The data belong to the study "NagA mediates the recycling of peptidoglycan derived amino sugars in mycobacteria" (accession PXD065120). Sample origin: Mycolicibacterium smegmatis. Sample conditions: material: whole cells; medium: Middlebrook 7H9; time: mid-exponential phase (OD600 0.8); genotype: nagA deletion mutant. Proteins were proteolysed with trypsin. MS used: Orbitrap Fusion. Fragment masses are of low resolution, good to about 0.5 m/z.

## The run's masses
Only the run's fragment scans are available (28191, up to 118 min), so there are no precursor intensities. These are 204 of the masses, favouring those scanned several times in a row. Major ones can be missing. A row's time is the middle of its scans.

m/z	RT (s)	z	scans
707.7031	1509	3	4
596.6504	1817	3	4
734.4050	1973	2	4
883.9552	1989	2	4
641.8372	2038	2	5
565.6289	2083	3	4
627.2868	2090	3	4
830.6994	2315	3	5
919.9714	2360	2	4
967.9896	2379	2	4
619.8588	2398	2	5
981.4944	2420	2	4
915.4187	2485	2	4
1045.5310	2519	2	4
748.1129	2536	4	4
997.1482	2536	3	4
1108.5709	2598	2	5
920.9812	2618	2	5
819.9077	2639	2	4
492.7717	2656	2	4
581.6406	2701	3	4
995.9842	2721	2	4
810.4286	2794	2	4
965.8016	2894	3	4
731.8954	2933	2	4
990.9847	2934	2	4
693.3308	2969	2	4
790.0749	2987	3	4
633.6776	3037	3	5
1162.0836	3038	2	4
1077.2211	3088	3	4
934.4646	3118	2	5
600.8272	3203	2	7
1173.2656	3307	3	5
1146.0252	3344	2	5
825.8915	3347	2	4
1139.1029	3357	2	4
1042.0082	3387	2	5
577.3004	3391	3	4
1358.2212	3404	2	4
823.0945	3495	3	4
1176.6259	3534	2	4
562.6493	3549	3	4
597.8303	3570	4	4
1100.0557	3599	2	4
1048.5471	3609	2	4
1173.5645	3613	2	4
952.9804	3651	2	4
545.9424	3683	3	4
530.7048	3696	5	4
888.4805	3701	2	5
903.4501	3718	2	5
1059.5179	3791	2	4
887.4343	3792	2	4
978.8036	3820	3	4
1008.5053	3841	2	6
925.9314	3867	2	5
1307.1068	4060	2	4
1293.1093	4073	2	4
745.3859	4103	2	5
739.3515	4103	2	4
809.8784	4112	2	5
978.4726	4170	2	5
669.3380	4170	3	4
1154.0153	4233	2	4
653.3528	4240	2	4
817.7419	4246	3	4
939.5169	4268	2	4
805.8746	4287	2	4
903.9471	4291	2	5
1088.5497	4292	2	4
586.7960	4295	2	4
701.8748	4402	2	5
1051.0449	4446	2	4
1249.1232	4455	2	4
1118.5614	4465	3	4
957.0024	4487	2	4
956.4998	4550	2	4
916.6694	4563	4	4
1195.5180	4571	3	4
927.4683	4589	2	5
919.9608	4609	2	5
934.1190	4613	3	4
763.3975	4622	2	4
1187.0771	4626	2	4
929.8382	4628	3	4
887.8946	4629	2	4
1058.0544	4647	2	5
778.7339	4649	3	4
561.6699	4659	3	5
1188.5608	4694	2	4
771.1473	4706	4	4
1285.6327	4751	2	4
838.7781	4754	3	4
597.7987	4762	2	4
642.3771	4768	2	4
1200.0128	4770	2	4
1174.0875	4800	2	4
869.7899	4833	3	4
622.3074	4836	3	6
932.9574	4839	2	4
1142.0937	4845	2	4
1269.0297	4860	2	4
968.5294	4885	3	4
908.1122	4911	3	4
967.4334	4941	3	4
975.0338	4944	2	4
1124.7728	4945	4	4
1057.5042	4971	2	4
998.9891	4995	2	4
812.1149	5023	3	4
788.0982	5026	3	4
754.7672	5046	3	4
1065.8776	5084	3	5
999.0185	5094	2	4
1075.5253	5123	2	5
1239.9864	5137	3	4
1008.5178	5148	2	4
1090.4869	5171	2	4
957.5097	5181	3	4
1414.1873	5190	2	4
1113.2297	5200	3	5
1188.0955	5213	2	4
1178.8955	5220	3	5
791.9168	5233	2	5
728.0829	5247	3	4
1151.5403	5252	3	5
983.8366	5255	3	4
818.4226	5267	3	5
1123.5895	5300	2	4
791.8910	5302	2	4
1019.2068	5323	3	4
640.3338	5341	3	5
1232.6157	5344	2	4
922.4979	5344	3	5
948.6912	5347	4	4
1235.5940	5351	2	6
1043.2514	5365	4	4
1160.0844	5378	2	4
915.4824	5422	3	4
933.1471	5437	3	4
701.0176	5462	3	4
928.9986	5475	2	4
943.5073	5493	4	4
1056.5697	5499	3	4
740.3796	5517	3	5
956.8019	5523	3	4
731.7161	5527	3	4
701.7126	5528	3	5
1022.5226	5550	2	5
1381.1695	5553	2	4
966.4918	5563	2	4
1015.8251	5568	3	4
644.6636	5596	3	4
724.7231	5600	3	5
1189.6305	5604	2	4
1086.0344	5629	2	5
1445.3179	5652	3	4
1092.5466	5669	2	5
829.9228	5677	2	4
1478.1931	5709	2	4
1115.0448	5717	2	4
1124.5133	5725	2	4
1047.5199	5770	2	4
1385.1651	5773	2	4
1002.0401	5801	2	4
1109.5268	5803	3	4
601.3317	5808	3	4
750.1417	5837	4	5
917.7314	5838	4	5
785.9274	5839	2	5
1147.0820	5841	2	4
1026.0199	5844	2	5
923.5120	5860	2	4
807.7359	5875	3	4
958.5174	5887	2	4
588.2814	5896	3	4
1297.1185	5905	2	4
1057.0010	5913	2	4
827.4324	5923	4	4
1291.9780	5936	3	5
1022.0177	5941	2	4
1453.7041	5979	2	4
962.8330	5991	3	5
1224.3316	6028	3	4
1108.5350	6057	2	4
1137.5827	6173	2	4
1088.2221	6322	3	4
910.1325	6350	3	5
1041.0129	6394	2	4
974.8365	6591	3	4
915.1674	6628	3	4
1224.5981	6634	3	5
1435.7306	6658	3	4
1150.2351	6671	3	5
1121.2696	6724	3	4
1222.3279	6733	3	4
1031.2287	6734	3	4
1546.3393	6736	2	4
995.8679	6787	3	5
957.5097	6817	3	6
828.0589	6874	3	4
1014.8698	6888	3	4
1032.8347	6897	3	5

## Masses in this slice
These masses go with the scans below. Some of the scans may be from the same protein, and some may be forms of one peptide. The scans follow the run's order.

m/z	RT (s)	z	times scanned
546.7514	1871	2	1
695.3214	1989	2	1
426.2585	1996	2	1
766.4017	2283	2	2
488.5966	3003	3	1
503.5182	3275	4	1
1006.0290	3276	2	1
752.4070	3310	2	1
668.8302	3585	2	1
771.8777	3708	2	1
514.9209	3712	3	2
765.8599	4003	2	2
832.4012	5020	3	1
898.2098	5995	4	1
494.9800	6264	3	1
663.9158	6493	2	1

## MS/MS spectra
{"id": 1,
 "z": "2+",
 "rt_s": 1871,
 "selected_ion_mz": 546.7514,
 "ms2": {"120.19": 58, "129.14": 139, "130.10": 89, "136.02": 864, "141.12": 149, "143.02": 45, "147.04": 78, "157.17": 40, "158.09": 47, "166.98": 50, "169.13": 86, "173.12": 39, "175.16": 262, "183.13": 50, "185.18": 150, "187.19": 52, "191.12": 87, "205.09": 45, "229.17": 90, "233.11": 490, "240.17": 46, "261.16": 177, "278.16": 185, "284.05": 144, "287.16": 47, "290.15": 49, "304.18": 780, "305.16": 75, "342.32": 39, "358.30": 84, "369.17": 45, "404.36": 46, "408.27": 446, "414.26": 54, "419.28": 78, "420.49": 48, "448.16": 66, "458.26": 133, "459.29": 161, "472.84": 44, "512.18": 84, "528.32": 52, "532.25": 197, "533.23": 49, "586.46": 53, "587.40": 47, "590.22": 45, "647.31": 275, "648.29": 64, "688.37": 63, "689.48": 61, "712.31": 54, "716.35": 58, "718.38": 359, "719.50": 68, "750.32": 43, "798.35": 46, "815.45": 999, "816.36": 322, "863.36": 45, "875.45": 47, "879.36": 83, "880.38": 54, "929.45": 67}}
First choice: YNPADIDER (99%)
Marked peaks: 157.17 = y1-H2O | 158.09 = y1-NH3 | 175.16 = y1 | 261.16 = b2-NH3 | 278.16 = b2 | 287.16 = y2-NH3 | 304.18 = y2 | 358.30 = b3-NH3 | 408.27 = y7 2+ | 419.28 = y3 | 532.25 = y4 | 647.31 = y5 | 648.29 = y5 isotope | 718.38 = y6 | 719.50 = y6 isotope | 798.35 = y7-NH3 | 815.45 = y7 | 816.36 = y7 isotope | 929.45 = y8

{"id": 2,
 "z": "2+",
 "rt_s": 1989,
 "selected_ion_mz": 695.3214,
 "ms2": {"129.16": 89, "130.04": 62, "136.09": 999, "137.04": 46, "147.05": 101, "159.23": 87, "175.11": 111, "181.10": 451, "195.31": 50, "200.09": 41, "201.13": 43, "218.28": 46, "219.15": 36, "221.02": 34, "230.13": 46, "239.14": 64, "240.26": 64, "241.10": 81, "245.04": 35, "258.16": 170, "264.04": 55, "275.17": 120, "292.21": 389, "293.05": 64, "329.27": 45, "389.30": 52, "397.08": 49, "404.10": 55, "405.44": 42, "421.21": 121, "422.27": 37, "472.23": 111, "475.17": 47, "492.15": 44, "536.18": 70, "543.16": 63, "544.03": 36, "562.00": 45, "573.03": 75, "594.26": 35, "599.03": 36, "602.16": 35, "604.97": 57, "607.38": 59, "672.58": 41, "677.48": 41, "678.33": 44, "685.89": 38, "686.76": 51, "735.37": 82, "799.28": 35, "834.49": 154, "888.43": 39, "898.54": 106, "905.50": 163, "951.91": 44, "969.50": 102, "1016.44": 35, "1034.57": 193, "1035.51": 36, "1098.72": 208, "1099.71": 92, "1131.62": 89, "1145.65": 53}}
First choice: YQEAYQAM(ox)LEK (99%)
Marked peaks: 129.16 = y1-H2O | 147.05 = y1 | 258.16 = y2-H2O | 264.04 = a2 | 275.17 = b2-NH3 | 292.21 = b2 | 389.30 = y3 | 404.10 = b3-NH3 | 421.21 = b3 | 422.27 = b3 isotope | 475.17 = b4-NH3 | 492.15 = b4 | 536.18 = y4 | 607.38 = y5 | 735.37 = y6 | 898.54 = y7 | 969.50 = y8 | 1098.72 = y9 | 1099.71 = y9 isotope

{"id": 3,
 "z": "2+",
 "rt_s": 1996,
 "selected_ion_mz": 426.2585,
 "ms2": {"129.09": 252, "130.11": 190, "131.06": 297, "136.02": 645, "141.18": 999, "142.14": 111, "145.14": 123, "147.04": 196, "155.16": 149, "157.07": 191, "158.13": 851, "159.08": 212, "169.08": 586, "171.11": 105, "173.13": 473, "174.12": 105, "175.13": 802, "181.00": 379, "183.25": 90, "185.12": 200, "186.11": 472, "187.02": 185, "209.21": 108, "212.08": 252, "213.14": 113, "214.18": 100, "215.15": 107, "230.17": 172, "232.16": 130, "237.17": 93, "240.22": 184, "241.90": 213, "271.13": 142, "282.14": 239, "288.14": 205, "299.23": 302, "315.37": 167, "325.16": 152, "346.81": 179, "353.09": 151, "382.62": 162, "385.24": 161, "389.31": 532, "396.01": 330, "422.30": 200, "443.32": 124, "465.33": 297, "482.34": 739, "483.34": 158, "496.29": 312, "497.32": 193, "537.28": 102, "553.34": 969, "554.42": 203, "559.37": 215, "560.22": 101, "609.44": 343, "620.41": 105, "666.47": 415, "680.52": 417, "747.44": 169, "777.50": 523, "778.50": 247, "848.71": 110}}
First choice: NAIAPPLR (99%)
Marked peaks: 158.13 = a2 | 169.08 = b2-NH3 | 175.13 = y1 | 186.11 = b2 | 241.90 = y4 2+ | 271.13 = a3 or y2-NH3 | 282.14 = b3-NH3 | 288.14 = y2 | 299.23 = b3 | 385.24 = y3 | 465.33 = y4-NH3 | 482.34 = y4 | 483.34 = y4 isotope | 553.34 = y5 | 554.42 = y5 isotope | 666.47 = y6

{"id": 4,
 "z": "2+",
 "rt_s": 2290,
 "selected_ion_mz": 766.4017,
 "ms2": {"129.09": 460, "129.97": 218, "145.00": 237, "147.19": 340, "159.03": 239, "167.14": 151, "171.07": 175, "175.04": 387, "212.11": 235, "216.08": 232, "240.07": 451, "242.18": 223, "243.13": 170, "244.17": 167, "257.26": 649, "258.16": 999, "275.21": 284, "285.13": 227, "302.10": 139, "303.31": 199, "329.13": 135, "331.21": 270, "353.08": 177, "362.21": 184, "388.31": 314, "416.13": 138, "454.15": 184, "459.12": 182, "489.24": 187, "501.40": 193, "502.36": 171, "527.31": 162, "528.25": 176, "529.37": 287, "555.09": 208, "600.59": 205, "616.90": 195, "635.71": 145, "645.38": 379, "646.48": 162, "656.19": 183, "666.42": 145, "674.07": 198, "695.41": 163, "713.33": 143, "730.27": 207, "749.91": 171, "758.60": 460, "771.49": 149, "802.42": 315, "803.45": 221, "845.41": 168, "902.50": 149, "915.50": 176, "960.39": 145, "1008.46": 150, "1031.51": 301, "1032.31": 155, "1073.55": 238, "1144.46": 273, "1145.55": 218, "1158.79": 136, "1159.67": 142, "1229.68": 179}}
First choice: SGASADKLGDELIQK (99%)
Marked peaks: 129.09 = y1-H2O | 145.00 = b2 | 147.19 = y1 | 216.08 = b3 | 257.26 = y2-H2O | 258.16 = y2-NH3 | 275.21 = y2 | 285.13 = b4-H2O | 388.31 = y3 | 489.24 = b6 | 501.40 = y4 | 713.33 = b8-NH3 | 730.27 = b8 | 802.42 = y7 | 902.50 = b10 | 915.50 = y8 | 1031.51 = b11 | 1032.31 = b11 isotope | 1144.46 = b12 | 1145.55 = b12 isotope | 1158.79 = y10 | 1229.68 = y11

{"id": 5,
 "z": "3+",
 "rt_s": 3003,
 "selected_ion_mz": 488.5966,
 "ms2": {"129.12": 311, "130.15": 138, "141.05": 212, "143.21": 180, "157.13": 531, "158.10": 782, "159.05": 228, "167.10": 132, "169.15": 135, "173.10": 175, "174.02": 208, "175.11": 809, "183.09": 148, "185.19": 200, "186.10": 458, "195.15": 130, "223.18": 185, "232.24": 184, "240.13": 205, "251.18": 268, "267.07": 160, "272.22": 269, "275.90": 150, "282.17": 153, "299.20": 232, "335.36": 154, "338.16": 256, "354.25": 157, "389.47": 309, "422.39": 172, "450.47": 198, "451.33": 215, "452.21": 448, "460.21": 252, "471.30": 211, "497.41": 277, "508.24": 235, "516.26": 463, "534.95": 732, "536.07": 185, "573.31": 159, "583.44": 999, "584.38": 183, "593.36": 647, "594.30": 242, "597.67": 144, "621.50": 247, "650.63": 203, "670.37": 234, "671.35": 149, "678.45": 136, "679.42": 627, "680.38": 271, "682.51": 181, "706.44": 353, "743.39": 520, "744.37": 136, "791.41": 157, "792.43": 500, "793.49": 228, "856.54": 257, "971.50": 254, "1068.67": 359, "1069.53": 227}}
First choice: NALPPAGHIGVFDR (99%)
Marked peaks: 157.13 = y1-H2O | 158.10 = a2 | 169.15 = b2-NH3 | 175.11 = y1 | 186.10 = b2 | 272.22 = y2-H2O | 282.17 = b3-NH3 or y7 3+ | 299.20 = b3 | 389.47 = y11 3+ | 422.39 = y7 2+ | 534.95 = y10 2+ | 583.44 = y11 2+ | 593.36 = y5 | 594.30 = y5 isotope | 621.50 = b7 | 706.44 = y6 | 971.50 = y9 | 1068.67 = y10 | 1069.53 = y10 isotope

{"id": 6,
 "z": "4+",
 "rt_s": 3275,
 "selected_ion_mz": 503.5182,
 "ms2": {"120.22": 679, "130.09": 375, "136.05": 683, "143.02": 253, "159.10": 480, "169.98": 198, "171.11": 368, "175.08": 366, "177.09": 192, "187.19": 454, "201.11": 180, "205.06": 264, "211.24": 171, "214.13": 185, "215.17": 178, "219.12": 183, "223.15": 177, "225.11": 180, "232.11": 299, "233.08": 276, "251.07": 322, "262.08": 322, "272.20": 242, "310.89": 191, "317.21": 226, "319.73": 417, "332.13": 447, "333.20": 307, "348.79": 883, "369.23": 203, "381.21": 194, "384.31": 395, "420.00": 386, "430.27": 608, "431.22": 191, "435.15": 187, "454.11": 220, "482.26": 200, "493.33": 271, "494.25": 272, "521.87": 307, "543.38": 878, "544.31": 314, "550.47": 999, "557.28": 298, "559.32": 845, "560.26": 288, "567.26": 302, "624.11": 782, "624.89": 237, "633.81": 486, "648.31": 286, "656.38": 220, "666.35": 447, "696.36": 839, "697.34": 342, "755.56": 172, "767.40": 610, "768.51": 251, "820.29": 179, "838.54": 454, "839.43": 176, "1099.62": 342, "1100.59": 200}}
First choice: LGATHSVVFGGFAAHELAAR (99%)
Marked peaks: 120.22 = Imm-F | 143.02 = a2 | 159.10 = y3 2+ | 171.11 = b2 | 175.08 = y1 | 214.13 = a3 | 317.21 = y3 | 384.31 = y7 2+ | 430.27 = y4 | 431.22 = y4 isotope | 493.33 = y9 2+ | 521.87 = y10 2+ | 550.47 = y11 2+ | 557.28 = y16 3+ | 559.32 = y5 | 560.26 = y5 isotope | 567.26 = b6 | 624.11 = y12 2+ | 648.31 = b7-H2O | 666.35 = b7 | 696.36 = y6 | 697.34 = y6 isotope | 767.40 = y7 | 768.51 = y7 isotope | 838.54 = y8 | 839.43 = y8 isotope | 1099.62 = y11 | 1100.59 = y11 isotope

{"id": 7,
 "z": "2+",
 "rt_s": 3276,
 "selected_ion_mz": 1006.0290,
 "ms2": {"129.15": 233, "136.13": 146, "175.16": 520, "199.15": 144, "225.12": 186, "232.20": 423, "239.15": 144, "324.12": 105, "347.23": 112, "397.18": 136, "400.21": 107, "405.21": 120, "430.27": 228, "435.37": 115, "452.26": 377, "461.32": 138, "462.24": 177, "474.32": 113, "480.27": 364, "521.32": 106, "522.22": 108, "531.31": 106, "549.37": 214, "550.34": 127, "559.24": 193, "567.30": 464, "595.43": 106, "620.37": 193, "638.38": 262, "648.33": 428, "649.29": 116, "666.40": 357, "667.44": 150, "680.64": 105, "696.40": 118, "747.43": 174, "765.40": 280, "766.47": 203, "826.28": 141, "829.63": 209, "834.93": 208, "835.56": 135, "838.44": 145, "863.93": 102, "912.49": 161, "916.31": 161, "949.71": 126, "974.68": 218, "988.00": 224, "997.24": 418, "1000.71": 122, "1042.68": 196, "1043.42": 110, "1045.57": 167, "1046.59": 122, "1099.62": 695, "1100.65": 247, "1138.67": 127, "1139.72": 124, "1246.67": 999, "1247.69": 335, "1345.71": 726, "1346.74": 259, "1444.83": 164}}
The same neutral mass as scan 6, in a different charge state and at about the same time. Recurring here: scan 6's b6, b7, y1, y4, y5, y6, y8 and y11.
First choice: LGATHSVVFGGFAAHELAAR (99%)
Marked peaks: 175.16 = y1 | 430.27 = y4 | 452.26 = a5 | 462.24 = b5-H2O | 480.27 = b5 | 549.37 = b6-H2O | 559.24 = y5 | 567.30 = b6 | 638.38 = a7 | 648.33 = b7-H2O | 649.29 = b7-H2O isotope | 666.40 = b7 | 667.44 = b7 isotope | 696.40 = y6 | 747.43 = b8-H2O | 765.40 = b8 | 834.93 = y16 2+ | 838.44 = y8 | 912.49 = b9 | 949.71 = y19 2+ | 997.24 = precursor-H2O 2+ | 1042.68 = y10 | 1099.62 = y11 | 1100.65 = y11 isotope | 1246.67 = y12 | 1247.69 = y12 isotope | 1345.71 = y13 | 1346.74 = y13 isotope | 1444.83 = y14

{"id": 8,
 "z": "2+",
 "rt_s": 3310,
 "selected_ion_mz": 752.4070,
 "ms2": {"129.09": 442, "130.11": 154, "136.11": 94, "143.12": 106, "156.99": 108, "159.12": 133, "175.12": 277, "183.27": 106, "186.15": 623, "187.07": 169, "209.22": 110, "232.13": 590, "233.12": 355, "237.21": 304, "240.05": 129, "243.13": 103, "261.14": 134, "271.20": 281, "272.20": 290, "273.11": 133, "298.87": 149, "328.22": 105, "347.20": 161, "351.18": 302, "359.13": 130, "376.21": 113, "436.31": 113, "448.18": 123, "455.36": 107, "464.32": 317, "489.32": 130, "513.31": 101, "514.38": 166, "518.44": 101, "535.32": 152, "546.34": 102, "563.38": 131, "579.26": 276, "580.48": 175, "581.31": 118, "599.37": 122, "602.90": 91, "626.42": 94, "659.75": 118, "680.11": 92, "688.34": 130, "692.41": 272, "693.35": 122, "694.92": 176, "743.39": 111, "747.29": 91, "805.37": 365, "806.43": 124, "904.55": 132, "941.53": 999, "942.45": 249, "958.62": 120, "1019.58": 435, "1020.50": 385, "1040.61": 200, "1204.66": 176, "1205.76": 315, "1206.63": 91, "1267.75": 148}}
First choice: GAGLGKDVLLMTDGR selected as M+1 (90%); alternatively VHNLVPPEVWSAR (5%)
More than one peptide fits the precursor and some of the fragments.
Marked peaks (first sequence): 129.09 = b2 | 175.12 = y1 | 186.15 = b3 | 232.13 = y2 | 271.20 = a4 | 328.22 = a5 | 347.20 = y3 | 448.18 = y4 | 579.26 = y5 | 599.37 = b7 | 602.90 = y11 2+ | 692.41 = y6 | 693.35 = y6 isotope | 805.37 = y7 | 806.43 = y7 isotope | 904.55 = y8 | 1019.58 = y9 | 1204.66 = y11

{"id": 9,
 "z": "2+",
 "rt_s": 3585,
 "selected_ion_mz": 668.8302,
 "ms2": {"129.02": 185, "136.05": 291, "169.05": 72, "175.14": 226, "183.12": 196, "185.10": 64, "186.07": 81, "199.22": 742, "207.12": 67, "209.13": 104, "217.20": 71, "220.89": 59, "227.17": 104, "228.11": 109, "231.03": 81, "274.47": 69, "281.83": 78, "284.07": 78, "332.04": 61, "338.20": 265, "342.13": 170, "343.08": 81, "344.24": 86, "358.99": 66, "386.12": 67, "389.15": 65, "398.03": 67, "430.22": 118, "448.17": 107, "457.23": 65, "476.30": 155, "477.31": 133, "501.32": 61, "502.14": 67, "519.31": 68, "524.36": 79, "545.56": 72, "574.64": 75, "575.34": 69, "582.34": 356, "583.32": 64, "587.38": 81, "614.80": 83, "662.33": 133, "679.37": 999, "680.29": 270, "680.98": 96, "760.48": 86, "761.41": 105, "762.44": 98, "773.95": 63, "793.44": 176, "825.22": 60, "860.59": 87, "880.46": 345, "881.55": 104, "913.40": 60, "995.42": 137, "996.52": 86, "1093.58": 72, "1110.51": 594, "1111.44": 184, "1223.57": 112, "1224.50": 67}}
First choice: ILDDSNPPFYR (99%)
Marked peaks: 136.05 = Imm-Y | 175.14 = y1 | 199.22 = a2 | 209.13 = b2-H2O | 227.17 = b2 | 338.20 = y2 | 342.13 = b3 | 457.23 = b4 | 582.34 = y4 | 583.32 = y4 isotope | 662.33 = y5-NH3 | 679.37 = y5 | 680.29 = y5 isotope | 793.44 = y6 | 880.46 = y7 | 881.55 = y7 isotope | 995.42 = y8 | 996.52 = y8 isotope | 1093.58 = y9-NH3 | 1110.51 = y9 | 1111.44 = y9 isotope | 1223.57 = y10 | 1224.50 = y10 isotope

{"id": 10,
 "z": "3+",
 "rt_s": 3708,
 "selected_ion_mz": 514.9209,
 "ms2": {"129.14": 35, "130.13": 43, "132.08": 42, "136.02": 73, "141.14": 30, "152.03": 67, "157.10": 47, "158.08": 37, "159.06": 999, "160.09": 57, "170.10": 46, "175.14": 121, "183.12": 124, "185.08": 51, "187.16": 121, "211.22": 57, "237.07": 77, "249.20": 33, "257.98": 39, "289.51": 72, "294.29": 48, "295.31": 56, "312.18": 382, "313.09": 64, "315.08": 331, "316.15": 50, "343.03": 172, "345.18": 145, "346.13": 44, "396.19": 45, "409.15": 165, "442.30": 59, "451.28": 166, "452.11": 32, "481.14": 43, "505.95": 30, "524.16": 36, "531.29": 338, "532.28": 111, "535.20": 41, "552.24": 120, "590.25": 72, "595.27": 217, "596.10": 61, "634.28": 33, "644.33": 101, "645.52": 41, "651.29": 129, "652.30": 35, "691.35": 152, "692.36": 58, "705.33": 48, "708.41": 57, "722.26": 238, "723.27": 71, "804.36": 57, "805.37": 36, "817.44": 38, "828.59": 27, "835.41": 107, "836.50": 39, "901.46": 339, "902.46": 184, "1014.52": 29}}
First choice: DNGGHAVALLWSM(ox)R (99%)
Marked peaks: 157.10 = y1-H2O | 159.06 = Imm-W | 175.14 = y1 | 409.15 = y3 | 481.14 = b5 | 535.20 = b6-NH3 | 552.24 = b6 | 595.27 = y4 | 596.10 = y4 isotope | 634.28 = b7-NH3 | 651.29 = b7 | 652.30 = b7 isotope | 691.35 = y5-NH3 | 692.36 = y5-NH3 isotope | 708.41 = y5 | 722.26 = b8 | 723.27 = b8 isotope | 817.44 = b9-H2O | 835.41 = b9 | 836.50 = b9 isotope

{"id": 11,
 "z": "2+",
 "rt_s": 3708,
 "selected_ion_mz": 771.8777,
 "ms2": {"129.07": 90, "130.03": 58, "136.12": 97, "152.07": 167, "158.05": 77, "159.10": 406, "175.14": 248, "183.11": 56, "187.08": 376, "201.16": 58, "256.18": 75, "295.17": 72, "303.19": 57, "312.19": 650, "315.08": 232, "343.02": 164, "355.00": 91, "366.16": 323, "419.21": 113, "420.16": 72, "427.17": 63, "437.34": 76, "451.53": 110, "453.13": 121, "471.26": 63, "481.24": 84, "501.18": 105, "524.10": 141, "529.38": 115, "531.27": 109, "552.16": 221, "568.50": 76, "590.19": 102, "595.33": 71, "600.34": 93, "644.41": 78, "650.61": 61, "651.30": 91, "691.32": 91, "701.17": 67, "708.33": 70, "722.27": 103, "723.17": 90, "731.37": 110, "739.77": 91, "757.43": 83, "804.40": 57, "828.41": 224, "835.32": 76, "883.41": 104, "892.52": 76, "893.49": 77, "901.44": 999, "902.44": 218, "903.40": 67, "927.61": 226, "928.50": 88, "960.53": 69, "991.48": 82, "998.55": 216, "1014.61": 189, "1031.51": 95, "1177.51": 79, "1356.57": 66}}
The same neutral mass as scan 10, at another charge and at about the same time. Recurring here: scan 10's b5, b6, b7, b8, b9, y1, y4 and y5.
First choice: DNGGHAVALLWSM(ox)R (99%)
Marked peaks: 158.05 = y1-NH3 | 159.10 = Imm-W | 175.14 = y1 | 453.13 = a5 | 481.24 = b5 | 524.10 = a6 | 552.16 = b6 | 595.33 = y4 | 600.34 = y10 2+ | 651.30 = b7 | 691.32 = y5-NH3 | 708.33 = y5 | 722.27 = b8 | 804.40 = y6-NH3 | 835.32 = b9 | 892.52 = y7 | 991.48 = y8

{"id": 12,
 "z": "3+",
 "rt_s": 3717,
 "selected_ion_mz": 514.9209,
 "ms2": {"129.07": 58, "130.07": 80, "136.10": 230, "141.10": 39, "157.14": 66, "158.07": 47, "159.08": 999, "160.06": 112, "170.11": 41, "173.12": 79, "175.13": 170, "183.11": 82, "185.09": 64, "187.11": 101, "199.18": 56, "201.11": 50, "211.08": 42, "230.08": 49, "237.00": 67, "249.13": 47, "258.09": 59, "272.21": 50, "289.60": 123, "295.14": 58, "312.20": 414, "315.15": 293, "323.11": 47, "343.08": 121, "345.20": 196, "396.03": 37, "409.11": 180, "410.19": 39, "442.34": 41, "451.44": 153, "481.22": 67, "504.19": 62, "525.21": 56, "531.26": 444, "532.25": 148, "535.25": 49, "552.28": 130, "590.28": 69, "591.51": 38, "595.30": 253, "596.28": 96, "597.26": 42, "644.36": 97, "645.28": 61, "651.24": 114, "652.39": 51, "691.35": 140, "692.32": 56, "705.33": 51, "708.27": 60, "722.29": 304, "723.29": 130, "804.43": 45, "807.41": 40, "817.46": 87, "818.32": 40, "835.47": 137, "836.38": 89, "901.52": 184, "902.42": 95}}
Same precursor as scan 10 and at about the same time. Shared peaks include that scan's b6, b7, b8, b9, y1, y3, y4 and y5.
First choice: DNGGHAVALLWSM(ox)R (99%)
Marked peaks: 157.14 = y1-H2O | 159.08 = Imm-W | 175.13 = y1 | 230.08 = b2 | 409.11 = y3 | 410.19 = y3 isotope | 481.22 = b5 | 535.25 = b6-NH3 | 552.28 = b6 | 595.30 = y4 | 596.28 = y4 isotope | 651.24 = b7 | 652.39 = b7 isotope | 691.35 = y5-NH3 | 692.32 = y5-NH3 isotope | 708.27 = y5 | 722.29 = b8 | 723.29 = b8 isotope | 804.43 = y6-NH3 | 817.46 = b9-H2O | 818.32 = b9-H2O isotope | 835.47 = b9 | 836.38 = b9 isotope

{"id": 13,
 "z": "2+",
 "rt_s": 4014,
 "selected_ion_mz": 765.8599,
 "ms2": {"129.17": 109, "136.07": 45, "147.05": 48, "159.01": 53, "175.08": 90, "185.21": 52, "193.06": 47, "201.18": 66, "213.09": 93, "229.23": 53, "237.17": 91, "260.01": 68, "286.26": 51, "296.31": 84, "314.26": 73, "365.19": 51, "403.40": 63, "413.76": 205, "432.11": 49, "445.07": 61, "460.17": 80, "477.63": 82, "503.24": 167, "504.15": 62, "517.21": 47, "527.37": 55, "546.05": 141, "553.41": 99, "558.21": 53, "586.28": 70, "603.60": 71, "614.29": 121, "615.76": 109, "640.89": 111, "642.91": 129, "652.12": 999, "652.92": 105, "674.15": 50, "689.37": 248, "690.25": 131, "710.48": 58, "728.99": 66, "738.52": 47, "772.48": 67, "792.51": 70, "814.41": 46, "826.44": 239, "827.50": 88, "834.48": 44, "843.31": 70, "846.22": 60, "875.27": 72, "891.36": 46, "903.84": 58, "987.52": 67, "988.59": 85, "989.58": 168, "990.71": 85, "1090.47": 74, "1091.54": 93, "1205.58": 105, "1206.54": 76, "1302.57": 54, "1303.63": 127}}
First choice: LDPDTYHWAAWR (99%)
Marked peaks: 136.07 = Imm-Y | 159.01 = Imm-W | 175.08 = y1 | 201.18 = a2 | 229.23 = b2 | 413.76 = y6 2+ | 432.11 = y3 | 503.24 = y4 | 504.15 = y4 isotope | 546.05 = y8 2+ | 642.91 = y10-H2O 2+ | 652.12 = y10 2+ | 689.37 = y5 | 690.25 = y5 isotope | 814.41 = a7 | 826.44 = y6 | 827.50 = y6 isotope | 989.58 = y7 | 990.71 = y7 isotope | 1090.47 = y8 | 1205.58 = y9 | 1206.54 = y9 isotope | 1302.57 = y10

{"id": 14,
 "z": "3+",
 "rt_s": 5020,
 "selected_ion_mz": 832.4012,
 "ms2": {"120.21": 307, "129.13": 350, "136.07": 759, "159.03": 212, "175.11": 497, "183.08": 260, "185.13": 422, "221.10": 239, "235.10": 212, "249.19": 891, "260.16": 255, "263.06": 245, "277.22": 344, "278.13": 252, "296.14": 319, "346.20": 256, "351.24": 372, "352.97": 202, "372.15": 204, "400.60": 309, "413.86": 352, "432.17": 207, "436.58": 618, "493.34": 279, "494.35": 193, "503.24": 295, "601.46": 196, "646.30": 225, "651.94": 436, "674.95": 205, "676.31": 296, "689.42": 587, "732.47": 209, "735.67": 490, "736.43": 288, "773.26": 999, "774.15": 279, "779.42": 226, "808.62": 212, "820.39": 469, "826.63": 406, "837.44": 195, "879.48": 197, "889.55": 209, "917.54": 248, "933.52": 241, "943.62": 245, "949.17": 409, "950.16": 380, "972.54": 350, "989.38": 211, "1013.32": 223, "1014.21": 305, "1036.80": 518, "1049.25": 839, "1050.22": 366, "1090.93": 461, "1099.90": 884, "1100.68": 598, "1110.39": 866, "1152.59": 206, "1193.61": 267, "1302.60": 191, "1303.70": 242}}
Against scan 13, the neutral mass is about 964.48 Da heavier. Recurring here: that scan's y1, y3, y4, y5, y6 2+, y7, y10 and y10 2+. Moved by the same mass: scan 13's b2 to 1193.61 (b10 here).
First choice: YLFQAGERLDPDTYHWAAWR (99%)
Marked peaks: 120.21 = Imm-F | 136.07 = Imm-Y | 159.03 = Imm-W | 175.11 = y1 | 249.19 = a2 | 277.22 = b2 | 413.86 = y6 2+ | 432.17 = y3 | 503.24 = y4 | 646.30 = b11 2+ | 651.94 = y10 2+ | 689.42 = y5 | 972.54 = y16 2+ | 989.38 = y7 | 1036.80 = y17 2+ | 1110.39 = y18 2+ | 1193.61 = b10 | 1302.60 = y10

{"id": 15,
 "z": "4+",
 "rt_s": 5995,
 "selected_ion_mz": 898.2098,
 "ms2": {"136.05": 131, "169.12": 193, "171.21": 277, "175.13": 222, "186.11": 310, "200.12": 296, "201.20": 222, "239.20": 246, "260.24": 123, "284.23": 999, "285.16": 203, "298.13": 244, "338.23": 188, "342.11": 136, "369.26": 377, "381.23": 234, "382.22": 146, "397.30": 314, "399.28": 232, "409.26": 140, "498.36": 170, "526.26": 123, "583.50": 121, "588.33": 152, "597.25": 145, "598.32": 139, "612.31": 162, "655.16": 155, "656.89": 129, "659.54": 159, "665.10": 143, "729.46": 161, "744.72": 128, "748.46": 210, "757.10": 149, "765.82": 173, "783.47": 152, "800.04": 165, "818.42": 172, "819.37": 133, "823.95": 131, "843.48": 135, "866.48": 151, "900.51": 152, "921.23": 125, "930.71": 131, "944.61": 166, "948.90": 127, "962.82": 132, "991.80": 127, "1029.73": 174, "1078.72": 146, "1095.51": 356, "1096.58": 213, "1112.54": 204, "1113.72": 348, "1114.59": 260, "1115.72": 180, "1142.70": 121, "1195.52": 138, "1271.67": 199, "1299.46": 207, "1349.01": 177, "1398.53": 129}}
First choice: LGLLPAETVVYTGHGDTTTIGGELVNYDDWVKR (90%)
Marked peaks: 136.05 = Imm-Y | 171.21 = b2 | 175.13 = y1 | 284.23 = b3 | 369.26 = a4 | 397.30 = b4 | 588.33 = y4 | 818.42 = y6 | 866.48 = y23 3+ or a9 | 1095.51 = y8 | 1096.58 = y8 isotope | 1299.46 = y23 2+ | 1349.01 = y24 2+ | 1398.53 = y25 2+

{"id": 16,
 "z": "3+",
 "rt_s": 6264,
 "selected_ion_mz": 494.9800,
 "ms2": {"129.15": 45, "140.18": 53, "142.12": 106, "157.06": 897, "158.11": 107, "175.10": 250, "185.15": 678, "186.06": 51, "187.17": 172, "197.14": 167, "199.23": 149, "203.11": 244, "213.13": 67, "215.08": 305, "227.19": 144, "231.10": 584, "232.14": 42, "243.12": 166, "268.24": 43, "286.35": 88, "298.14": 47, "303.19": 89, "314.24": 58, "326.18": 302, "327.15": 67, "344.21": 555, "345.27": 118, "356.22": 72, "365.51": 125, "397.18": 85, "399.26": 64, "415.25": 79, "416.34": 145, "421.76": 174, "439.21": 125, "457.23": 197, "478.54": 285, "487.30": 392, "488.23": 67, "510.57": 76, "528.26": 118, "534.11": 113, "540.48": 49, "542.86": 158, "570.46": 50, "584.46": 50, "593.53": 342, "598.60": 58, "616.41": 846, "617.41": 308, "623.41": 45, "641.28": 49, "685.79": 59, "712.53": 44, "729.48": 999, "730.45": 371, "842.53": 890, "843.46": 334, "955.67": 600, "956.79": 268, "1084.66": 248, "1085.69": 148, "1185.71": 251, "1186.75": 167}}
First choice: LAITELLIEALKR (99%)
Marked peaks: 157.06 = y1-H2O or a2 | 175.10 = y1 | 185.15 = b2 | 298.14 = b3 | 303.19 = y2 | 365.51 = y6 2+ | 399.26 = b4 | 416.34 = y3 | 421.76 = y7 2+ | 457.23 = y12 3+ | 478.54 = y8 2+ | 487.30 = y4 | 488.23 = y4 isotope | 528.26 = b5 | 542.86 = y9 2+ | 584.46 = y10-H2O 2+ | 593.53 = y10 2+ | 616.41 = y5 | 617.41 = y5 isotope | 623.41 = b6-H2O | 712.53 = y6-NH3 | 729.48 = y6 | 730.45 = y6 isotope | 842.53 = y7 | 843.46 = y7 isotope | 955.67 = y8 | 956.79 = y8 isotope | 1084.66 = y9 | 1085.69 = y9 isotope | 1185.71 = y10 | 1186.75 = y10 isotope

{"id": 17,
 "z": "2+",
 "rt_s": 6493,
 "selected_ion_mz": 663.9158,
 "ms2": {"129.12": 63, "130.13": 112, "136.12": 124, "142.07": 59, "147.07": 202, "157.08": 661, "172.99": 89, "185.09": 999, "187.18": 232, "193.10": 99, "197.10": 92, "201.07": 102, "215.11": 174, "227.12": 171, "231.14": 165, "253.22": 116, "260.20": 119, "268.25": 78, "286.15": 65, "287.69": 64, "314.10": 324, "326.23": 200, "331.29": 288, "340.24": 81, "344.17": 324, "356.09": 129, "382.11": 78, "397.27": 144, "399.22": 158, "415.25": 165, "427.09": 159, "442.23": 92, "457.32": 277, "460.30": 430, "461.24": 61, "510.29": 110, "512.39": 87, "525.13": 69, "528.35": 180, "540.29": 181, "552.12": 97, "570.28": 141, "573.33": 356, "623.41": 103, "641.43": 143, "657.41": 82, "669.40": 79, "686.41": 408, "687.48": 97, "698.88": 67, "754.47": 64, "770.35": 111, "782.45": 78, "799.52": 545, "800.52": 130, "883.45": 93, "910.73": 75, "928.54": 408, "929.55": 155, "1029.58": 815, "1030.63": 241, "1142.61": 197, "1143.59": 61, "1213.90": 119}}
Against scan 16, this peptide measures about 156.10 Da lighter. The peaks in common include that scan's b2, b4 and b5. Shifted by that mass: scan 16's y2 to 147.07 (y1 here), y3 to 260.20 (y2 here), y4 to 331.29 (y3 here), y5 to 460.30 (y4 here), y6 to 573.33 (y5 here).
First choice: LAITELLIEALK (99%)
Marked peaks: 129.12 = y1-H2O | 130.13 = y1-NH3 | 147.07 = y1 | 157.08 = a2 | 185.09 = b2 | 260.20 = y2 | 331.29 = y3 | 344.17 = y6 2+ | 382.11 = b4-NH3 | 399.22 = b4 | 442.23 = y4-H2O | 460.30 = y4 | 461.24 = y4 isotope | 510.29 = b5-H2O | 528.35 = b5 | 573.33 = y5 | 623.41 = b6-H2O | 641.43 = b6 | 669.40 = y6-NH3 | 686.41 = y6 | 687.48 = y6 isotope | 754.47 = b7 | 782.45 = y7-NH3 | 799.52 = y7 | 800.52 = y7 isotope | 928.54 = y8 | 929.55 = y8 isotope | 1029.58 = y9 | 1030.63 = y9 isotope | 1142.61 = y10 | 1143.59 = y10 isotope

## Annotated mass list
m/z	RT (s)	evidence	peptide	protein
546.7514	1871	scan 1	YNPADIDER	Polyphosphate kinase-2-related domain-containing protein (I7FEU6)
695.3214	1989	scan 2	YQEAYQAM(ox)LEK	Polyphosphate kinase-2-related domain-containing protein (I7FEU6)
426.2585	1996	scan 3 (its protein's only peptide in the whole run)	NAIAPPLR	Acyl-coenzyme A thioesterase THEM4 (A0QY86) (rests on one peptide)
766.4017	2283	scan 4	SGASADKLGDELIQK	AMP-dependent synthetase and ligase (I7FS83)
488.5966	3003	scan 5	NALPPAGHIGVFDR	Polyphosphate kinase-2-related domain-containing protein (I7FEU6)
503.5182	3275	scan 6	LGATHSVVFGGFAAHELAAR	AMP-dependent synthetase and ligase (I7FS83)
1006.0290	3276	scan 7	LGATHSVVFGGFAAHELAAR	AMP-dependent synthetase and ligase (I7FS83)
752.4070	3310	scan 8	GAGLGKDVLLMTDGR selected as M+1	ilvD
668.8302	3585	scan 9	ILDDSNPPFYR	AMP-dependent synthetase and ligase (I7FS83)
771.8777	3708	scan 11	DNGGHAVALLWSM(ox)R	AMP-dependent synthetase and ligase (I7FS83)
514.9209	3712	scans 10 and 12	DNGGHAVALLWSM(ox)R	AMP-dependent synthetase and ligase (I7FS83)
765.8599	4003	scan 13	LDPDTYHWAAWR	AMP-dependent synthetase and ligase (I7FS83)
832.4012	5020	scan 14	YLFQAGERLDPDTYHWAAWR	AMP-dependent synthetase and ligase (I7FS83)
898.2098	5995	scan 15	LGLLPAETVVYTGHGDTTTIGGELVNYDDWVKR	Metallo-beta-lactamase family protein (A0R0C8)
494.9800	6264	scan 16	LAITELLIEALKR	Polyphosphate kinase-2-related domain-containing protein (I7FEU6)
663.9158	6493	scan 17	LAITELLIEALK	Polyphosphate kinase-2-related domain-containing protein (I7FEU6)

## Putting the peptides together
- Scans 1, 2, 5, 16 and 17: 5 peptides of Polyphosphate kinase-2-related domain-containing protein (MSMEI_0893, I7FEU6). These scans cover residues 137-150, 220-228, 234-244 and 265-277 of its 299 residues.
- Scans 4, 6, 7, 9, 10, 11, 12, 13 and 14: 6 peptides of AMP-dependent synthetase and ligase (MSMEI_5255, I7FS83). These scans cover residues 35-45, 132-151, 252-265, 360-379 and 545-559 of its 623 residues.